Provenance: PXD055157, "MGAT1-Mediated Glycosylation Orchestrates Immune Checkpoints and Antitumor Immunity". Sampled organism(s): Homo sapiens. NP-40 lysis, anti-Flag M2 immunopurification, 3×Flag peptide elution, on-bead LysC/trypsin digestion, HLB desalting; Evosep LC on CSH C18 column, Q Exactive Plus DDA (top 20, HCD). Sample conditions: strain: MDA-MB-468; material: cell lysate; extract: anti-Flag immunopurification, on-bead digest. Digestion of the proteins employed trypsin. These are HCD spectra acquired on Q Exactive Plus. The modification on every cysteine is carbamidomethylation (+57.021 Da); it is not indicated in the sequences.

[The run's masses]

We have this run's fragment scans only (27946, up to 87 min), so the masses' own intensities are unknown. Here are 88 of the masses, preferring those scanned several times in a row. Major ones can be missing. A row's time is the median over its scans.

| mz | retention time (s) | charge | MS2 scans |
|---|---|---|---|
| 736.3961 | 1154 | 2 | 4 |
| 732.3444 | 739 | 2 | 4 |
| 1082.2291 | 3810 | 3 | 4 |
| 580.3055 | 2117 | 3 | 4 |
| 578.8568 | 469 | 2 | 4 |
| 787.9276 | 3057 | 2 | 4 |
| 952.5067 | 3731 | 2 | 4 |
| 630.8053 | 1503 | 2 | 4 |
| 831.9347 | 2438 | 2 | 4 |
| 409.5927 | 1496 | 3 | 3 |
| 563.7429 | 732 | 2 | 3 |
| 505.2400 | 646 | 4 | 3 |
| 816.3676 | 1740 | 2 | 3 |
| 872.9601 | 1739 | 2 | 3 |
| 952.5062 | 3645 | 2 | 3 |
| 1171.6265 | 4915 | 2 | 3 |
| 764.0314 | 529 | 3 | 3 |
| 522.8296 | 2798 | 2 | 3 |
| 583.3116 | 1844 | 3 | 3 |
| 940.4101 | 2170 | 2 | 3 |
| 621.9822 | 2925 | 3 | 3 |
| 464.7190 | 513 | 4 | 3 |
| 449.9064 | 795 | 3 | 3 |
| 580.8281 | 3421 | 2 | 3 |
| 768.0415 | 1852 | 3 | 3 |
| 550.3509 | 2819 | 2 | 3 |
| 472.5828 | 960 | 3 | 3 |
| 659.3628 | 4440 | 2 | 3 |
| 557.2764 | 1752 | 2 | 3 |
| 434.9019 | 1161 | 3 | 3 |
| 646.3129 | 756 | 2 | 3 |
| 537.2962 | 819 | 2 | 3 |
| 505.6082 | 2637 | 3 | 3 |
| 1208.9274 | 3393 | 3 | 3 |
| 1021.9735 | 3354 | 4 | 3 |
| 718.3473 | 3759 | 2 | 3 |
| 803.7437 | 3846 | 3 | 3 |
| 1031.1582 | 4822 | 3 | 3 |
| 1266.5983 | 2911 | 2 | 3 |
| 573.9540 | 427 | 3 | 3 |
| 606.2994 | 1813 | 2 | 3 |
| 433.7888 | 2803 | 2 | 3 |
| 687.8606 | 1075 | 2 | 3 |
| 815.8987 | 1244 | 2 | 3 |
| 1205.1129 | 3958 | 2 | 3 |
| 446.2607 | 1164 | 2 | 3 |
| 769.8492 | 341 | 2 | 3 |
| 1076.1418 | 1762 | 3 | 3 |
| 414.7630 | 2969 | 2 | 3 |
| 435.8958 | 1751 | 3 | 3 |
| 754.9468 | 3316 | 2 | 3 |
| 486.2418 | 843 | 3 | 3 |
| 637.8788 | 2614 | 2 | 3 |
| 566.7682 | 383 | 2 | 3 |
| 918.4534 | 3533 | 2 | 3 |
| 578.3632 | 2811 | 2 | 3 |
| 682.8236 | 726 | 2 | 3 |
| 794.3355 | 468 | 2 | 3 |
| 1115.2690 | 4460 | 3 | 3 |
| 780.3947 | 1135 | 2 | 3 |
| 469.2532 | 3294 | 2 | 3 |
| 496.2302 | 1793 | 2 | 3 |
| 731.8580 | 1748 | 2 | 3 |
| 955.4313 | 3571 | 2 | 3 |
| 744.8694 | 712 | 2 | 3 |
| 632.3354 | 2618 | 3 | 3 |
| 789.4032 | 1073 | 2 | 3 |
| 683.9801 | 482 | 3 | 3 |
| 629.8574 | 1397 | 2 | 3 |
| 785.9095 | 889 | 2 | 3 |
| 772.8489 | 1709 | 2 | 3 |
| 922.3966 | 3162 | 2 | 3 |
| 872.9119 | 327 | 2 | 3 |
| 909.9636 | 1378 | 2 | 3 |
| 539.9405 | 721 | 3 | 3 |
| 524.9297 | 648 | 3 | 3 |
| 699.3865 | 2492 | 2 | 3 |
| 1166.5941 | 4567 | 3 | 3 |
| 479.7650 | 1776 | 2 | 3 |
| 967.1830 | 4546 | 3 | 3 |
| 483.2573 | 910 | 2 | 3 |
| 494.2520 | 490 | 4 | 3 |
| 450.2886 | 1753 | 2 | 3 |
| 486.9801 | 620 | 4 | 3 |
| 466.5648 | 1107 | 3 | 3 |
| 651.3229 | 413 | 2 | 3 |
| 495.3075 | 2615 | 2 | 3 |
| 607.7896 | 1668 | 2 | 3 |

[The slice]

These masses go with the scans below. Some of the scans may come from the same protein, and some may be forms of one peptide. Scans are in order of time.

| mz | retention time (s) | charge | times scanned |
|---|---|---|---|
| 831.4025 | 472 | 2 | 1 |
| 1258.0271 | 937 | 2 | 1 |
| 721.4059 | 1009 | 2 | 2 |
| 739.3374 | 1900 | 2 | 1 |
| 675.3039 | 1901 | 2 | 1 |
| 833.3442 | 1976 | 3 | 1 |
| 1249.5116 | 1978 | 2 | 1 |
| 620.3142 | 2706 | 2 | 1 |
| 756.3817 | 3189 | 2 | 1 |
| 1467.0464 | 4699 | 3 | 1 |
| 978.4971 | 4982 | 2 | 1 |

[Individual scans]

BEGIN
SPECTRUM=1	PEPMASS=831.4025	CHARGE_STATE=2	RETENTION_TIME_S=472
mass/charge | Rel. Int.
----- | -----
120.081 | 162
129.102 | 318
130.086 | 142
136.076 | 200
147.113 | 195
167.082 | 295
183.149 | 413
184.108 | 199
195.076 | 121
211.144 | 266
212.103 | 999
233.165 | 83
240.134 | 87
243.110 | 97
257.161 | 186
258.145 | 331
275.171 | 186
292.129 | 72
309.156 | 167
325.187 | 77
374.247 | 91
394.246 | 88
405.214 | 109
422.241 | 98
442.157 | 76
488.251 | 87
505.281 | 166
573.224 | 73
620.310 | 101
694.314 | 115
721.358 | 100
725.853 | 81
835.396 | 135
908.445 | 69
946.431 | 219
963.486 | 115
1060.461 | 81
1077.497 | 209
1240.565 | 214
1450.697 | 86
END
Putative peptide: PNPLYNQNTDMVQK
Estimated confidence: 99%
Lower-ranked matches: -
Source protein: Isoform 2 of Clathrin interactor 1 (CLINT1, Q14677-2)
Fragment ions:
147.113,y1
275.171,y2
505.281,y4
620.310,y5
721.358,y6
835.396,y7
1077.497,y9
1240.565,y10
1450.697,y12
725.853,y12(2+)
212.103,b2
309.156,b3
422.241,b4
129.102,y1-H2O
130.086,y1-NH3
257.161,y2-H2O
258.145,y2-NH3
488.251,y4-NH3
946.431,y8-NH3
195.076,b2-NH3
292.129,b3-NH3
405.214,b4-NH3
184.108,a2
394.246,a4
183.149,PL-CO internal
211.144,PL internal
243.110,NQ internal
325.187,NPL internal
136.076,immonium Y

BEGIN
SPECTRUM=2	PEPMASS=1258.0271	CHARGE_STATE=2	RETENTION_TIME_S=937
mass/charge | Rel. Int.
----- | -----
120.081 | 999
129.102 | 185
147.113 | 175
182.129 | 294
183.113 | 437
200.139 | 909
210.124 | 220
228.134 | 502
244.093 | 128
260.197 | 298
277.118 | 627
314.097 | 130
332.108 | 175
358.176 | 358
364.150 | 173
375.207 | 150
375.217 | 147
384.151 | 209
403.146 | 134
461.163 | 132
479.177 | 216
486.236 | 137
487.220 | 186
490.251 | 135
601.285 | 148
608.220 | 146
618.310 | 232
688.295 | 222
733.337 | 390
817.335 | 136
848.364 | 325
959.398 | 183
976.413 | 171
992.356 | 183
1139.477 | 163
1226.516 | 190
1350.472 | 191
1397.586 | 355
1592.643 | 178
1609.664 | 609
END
Putative peptide: QVFESDEAPDGNSYQDDQDDLK
Estimated confidence: 99%
Lower-ranked matches: -
Source protein: Dedicator of cytokinesis protein 7 (DOCK7, Q96N67)
Fragment ions:
147.113,y1
260.197,y2
490.251,y4
618.310,y5
733.337,y6
848.364,y7
976.413,y8
1139.477,y9
1226.516,y10
1397.586,y12
1609.664,y14
228.134,b2
375.207,b3
129.102,y1-H2O
601.285,y5-NH3
959.398,y8-NH3
1592.643,y14-NH3
210.124,b2-H2O
358.176,b3-NH3
486.236,b4-H2O
487.220,b4-NH3
688.295,b6-H2O
817.335,b7-H2O
200.139,a2
244.093,QD internal
277.118,FE internal
314.097,ESD-H2O internal
332.108,ESD internal
364.150,FES internal
384.151,PDGN internal
403.146,SDEA internal
479.177,FESD internal
120.081,immonium F

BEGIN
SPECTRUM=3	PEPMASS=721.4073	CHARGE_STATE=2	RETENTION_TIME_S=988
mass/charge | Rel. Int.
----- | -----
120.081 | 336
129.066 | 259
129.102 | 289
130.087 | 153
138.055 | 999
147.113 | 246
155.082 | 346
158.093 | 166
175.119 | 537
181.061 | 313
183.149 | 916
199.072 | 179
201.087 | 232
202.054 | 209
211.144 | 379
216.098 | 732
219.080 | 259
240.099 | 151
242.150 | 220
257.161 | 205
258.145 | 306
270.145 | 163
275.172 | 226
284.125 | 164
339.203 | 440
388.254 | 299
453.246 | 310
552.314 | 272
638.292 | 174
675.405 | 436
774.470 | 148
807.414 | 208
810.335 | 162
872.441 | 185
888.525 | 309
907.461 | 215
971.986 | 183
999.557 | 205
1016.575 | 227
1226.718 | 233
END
Putative peptide: SQPLQNVSTVLQK
Estimated confidence: 99%
Lower-ranked matches: -
Source protein: Isoform 2 of Clathrin interactor 1 (CLINT1, Q14677-2)
Fragment ions:
147.113,y1
275.172,y2
388.254,y3
675.405,y6
774.470,y7
888.525,y8
1016.575,y9
1226.718,y11
216.098,b2
129.102,y1-H2O
130.087,y1-NH3
257.161,y2-H2O
258.145,y2-NH3
999.557,y9-NH3
199.072,b2-NH3
339.203,QPL internal
453.246,PLQN internal
552.314,PLQNV internal

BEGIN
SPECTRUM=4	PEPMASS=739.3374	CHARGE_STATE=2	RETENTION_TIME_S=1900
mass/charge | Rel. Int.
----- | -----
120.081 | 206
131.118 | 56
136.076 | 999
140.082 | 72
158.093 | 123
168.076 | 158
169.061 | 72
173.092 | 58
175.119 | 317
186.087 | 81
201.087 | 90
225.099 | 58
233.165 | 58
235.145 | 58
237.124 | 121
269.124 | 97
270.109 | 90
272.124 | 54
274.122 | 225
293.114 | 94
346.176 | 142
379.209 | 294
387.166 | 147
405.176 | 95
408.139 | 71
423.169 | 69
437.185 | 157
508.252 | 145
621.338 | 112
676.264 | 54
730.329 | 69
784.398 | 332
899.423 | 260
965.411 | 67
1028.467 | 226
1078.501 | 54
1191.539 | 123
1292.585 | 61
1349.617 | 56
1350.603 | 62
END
Putative peptide: QGTYEDYLEGFR
Estimated confidence: 99%
Lower-ranked matches: -
Source protein: Myosin light chain 6B (MYL6B, P14649)
Fragment ions:
175.119,y1
379.209,y3
508.252,y4
621.338,y5
784.398,y6
899.423,y7
1028.467,y8
1191.539,y9
1292.585,y10
1349.617,y11
186.087,b2
168.076,b2-H2O
169.061,b2-NH3
269.124,b3-H2O
270.109,b3-NH3
676.264,b6-H2O
158.093,a2
730.329,parent-H2O(2+)
293.114,YE internal
408.139,YED internal
120.081,immonium F
136.076,immonium Y

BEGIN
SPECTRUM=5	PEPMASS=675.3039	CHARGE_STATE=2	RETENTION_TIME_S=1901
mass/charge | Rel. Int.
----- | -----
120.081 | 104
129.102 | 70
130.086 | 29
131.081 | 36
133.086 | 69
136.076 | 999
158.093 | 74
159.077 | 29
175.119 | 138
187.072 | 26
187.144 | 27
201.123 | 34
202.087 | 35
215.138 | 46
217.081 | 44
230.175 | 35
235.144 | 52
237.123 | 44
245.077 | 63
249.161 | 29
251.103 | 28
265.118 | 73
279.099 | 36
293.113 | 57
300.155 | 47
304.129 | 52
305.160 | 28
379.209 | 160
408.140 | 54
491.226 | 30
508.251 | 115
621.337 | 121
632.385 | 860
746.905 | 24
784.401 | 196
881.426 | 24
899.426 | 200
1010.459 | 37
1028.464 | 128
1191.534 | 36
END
Relative to scan 4, this peptide measures about 128.07 Da lighter. Recurring here: scan 4's y1, y3, y4, y5, y6, y7, y8 and y9.
Putative peptide: GTYEDYLEGFR
Estimated confidence: 99%
Lower-ranked matches: -
Source protein: Myosin light chain 6B (MYL6B, P14649)
Fragment ions:
175.119,y1
379.209,y3
508.251,y4
621.337,y5
784.401,y6
899.426,y7
1028.464,y8
1191.534,y9
159.077,b2
158.093,y1-NH3
305.160,y2-NH3
491.226,y4-NH3
1010.459,y8-H2O
304.129,b3-H2O
131.081,a2
187.072,EG internal
217.081,ED-CO internal
237.123,TY-CO internal
245.077,ED internal
251.103,DY-CO internal
265.118,TY internal
279.099,DY internal
293.113,YE internal
300.155,LEG internal
408.140,YED internal
120.081,immonium F
136.076,immonium Y

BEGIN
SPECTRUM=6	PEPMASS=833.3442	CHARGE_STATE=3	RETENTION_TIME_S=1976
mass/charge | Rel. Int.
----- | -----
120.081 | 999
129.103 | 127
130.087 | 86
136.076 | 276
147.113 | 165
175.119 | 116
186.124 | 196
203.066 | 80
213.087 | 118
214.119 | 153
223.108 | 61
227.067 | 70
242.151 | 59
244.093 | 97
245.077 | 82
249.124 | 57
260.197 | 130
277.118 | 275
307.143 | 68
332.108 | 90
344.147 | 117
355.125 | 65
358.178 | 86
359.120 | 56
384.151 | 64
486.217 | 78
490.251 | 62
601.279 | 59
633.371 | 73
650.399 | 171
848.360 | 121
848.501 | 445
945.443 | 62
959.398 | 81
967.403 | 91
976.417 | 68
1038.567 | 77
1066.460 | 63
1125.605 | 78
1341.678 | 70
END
Against scan 2, the neutral mass is about 17.03 Da lighter. The peaks in common include scan 2's y1, y2, y4, y7 and y8. Shifted by that mass: that scan's b3 to 358.178.
Putative peptide: (-17.03)-QVFESDEAPDGNSYQDDQDDLK
Estimated confidence: 90%
Lower-ranked matches: -
Source protein: Dedicator of cytokinesis protein 7 (DOCK7, Q96N67)
Fragment ions:
147.113,y1
260.197,y2
490.251,y4
848.360,y7
976.417,y8
358.178,b3
129.103,y1-H2O
130.087,y1-NH3
601.279,y5-NH3
959.398,y8-NH3
203.066,SD internal
213.087,PD internal
227.067,DE-H2O internal
244.093,QD internal
245.077,DE internal
249.124,FE-CO internal
277.118,FE internal
332.108,ESD internal
344.147,DDL internal
359.120,QDD internal
384.151,PDGN internal
120.081,immonium F
136.076,immonium Y

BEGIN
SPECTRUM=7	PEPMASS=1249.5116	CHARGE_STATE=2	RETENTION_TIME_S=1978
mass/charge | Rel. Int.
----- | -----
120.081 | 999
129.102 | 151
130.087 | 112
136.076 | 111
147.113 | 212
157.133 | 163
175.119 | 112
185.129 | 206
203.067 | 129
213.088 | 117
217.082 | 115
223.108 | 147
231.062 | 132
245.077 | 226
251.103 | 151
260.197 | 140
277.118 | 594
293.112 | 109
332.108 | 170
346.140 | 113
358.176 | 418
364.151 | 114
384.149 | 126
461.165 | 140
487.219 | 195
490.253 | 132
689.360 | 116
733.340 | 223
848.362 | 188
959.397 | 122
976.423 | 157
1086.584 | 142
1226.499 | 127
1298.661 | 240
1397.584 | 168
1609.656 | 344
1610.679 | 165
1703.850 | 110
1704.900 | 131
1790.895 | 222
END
The same neutral mass as scan 6, at another charge and at about the same time. The peaks in common include scan 6's b3, y1, y2, y4, y7 and y8.
Putative peptide: (-17.03)-QVFESDEAPDGNSYQDDQDDLK
Estimated confidence: 99%
Lower-ranked matches: -
Source protein: Dedicator of cytokinesis protein 7 (DOCK7, Q96N67)
Fragment ions:
147.113,y1
260.197,y2
490.253,y4
733.340,y6
848.362,y7
976.423,y8
1397.584,y12
1609.656,y14
358.176,b3
487.219,b4
129.102,y1-H2O
130.087,y1-NH3
959.397,y8-NH3
203.067,SD internal
213.088,PD internal
217.082,ES internal
223.108,SY-CO internal
231.062,DD internal
245.077,DE internal
251.103,SY internal
277.118,FE internal
332.108,ESD internal
346.140,FES-H2O internal
364.151,FES internal
384.149,PDGN internal
120.081,immonium F
136.076,immonium Y

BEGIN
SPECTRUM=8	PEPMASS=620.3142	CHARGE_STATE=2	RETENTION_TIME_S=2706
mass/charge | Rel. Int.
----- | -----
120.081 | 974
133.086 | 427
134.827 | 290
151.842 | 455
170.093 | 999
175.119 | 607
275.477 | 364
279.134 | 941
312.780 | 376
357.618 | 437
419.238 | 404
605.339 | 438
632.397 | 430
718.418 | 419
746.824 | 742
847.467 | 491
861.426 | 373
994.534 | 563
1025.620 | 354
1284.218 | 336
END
Putative peptide: NMFELSVPFR
Estimated confidence: 99%
Lower-ranked matches: -
Source protein: Dedicator of cytokinesis protein 7 (DOCK7, Q96N67)
Fragment ions:
175.119,y1
419.238,y3
605.339,y5
718.418,y6
847.467,y7
994.534,y8
120.081,immonium F

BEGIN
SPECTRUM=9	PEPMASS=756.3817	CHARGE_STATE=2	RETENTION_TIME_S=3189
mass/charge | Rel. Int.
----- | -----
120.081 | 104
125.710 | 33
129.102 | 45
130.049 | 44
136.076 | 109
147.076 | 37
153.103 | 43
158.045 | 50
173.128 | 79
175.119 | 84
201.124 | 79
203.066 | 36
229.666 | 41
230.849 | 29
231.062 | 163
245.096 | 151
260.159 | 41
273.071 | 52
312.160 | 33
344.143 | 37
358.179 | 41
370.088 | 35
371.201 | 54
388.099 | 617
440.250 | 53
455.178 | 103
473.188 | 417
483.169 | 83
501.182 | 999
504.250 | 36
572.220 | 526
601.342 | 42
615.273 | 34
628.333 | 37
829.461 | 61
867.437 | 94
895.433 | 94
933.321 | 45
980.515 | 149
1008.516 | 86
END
Putative peptide: RVDFETFLPM(+15.99)LQ
Estimated confidence: 55%
Lower-ranked matches: none of these [45%]
Source protein: Myosin light chain 6B (MYL6B, P14649), if the peptide is right
Fragment ions:
147.076,y1
260.159,y2
504.250,y4
371.201,b3
895.433,b7
1008.516,b8
130.049,y1-NH3
440.250,y4-CH4SO
867.437,a7
980.515,a8
120.081,immonium F

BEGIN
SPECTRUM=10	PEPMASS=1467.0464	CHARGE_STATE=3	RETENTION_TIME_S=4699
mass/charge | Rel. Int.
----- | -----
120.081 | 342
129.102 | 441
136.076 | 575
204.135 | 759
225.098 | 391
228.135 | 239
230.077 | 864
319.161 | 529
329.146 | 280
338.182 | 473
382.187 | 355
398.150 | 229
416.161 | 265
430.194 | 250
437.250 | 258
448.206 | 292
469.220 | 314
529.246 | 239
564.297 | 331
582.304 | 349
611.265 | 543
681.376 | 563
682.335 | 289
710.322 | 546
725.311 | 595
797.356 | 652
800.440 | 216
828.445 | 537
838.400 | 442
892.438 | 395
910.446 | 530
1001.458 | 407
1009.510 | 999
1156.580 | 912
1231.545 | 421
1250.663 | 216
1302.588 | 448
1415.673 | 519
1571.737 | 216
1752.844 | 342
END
Putative peptide: DNVPFHSLVFPCSALGAEDNYTLVSHLIATEYLNYEDGK
Estimated confidence: 90%
Lower-ranked matches: -
Source protein: Methionine--tRNA ligase, cytoplasmic (MARS1, P56192)
Fragment ions:
204.135,y2
319.161,y3
448.206,y4
611.265,y5
725.311,y6
838.400,y7
1001.458,y8
1231.545,y10
1302.588,y11
1415.673,y12
1752.844,y15
230.077,b2
329.146,b3
710.322,b6
797.356,b7
910.446,b8
1009.510,b9
1156.580,b10
1571.737,b14
129.102,y1-H2O
430.194,y4-H2O
892.438,b8-H2O
682.335,a6
225.098,HS internal
228.135,LN internal
338.182,HSL internal
382.187,PFH internal
416.161,PCSA internal
437.250,HSLV internal
469.220,PFHS internal
529.246,PCSAL internal
582.304,PFHSL internal
681.376,PFHSLV internal
120.081,immonium F
136.076,immonium Y

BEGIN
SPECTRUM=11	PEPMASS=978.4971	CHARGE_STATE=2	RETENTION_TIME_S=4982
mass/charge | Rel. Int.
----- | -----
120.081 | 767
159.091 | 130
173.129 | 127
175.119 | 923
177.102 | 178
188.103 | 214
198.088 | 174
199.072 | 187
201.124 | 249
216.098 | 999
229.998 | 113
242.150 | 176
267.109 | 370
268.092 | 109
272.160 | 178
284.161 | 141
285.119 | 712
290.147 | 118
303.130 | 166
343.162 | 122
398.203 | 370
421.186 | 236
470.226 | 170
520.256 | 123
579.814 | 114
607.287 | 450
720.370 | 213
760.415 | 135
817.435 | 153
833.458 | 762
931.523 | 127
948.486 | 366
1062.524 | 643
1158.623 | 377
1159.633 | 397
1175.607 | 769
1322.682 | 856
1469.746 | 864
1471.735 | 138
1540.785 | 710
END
Putative peptide: NTSLAFFLNDLLSVMDR
Estimated confidence: 99%
Lower-ranked matches: -
Source protein: Dedicator of cytokinesis protein 7 (DOCK7, Q96N67)
Fragment ions:
175.119,y1
290.147,y2
421.186,y3
520.256,y4
607.287,y5
720.370,y6
833.458,y7
948.486,y8
1062.524,y9
1175.607,y10
1322.682,y11
1469.746,y12
1540.785,y13
216.098,b2
303.130,b3
198.088,b2-H2O
199.072,b2-NH3
285.119,b3-H2O
398.203,b4-H2O
470.226,b5-NH3
188.103,a2
173.129,SL-CO internal
201.124,SL internal
272.160,SLA internal
343.162,LND internal
120.081,immonium F

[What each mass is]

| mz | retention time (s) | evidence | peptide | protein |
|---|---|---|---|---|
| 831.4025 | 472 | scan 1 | PNPLYNQNTDMVQK | CLINT1 |
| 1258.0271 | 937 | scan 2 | QVFESDEAPDGNSYQDDQDDLK | DOCK7 |
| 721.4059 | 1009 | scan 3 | SQPLQNVSTVLQK | CLINT1 |
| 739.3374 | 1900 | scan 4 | QGTYEDYLEGFR | MYL6B |
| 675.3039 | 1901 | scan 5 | GTYEDYLEGFR | MYL6B |
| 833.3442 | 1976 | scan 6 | (-17.03)-QVFESDEAPDGNSYQDDQDDLK | DOCK7 |
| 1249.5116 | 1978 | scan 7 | (-17.03)-QVFESDEAPDGNSYQDDQDDLK | DOCK7 |
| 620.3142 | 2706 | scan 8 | NMFELSVPFR | DOCK7 |
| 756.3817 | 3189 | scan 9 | RVDFETFLPM(+15.99)LQ (uncertain) | MYL6B, if the peptide is right |
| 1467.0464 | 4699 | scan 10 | DNVPFHSLVFPCSALGAEDNYTLVSHLIATEYLNYEDGK | MARS1 |
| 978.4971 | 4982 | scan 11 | NTSLAFFLNDLLSVMDR | DOCK7 |

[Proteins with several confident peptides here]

- Scans 1 and 3: 2 peptides of Isoform 2 of Clathrin interactor 1 (CLINT1, Q14677-2). These scans cover residues 441-467 of its 625 residues.
- Scans 2, 6, 7, 8 and 11: 3 peptides of Dedicator of cytokinesis protein 7 (DOCK7, Q96N67). These scans cover residues 156-177, 1071-1087 and 1172-1181 of its 2140 residues.
- Scans 4 and 5: 2 peptides of Myosin light chain 6B (MYL6B, P14649). These scans cover residues 140-151 of its 208 residues. Scan 9 may belong here too.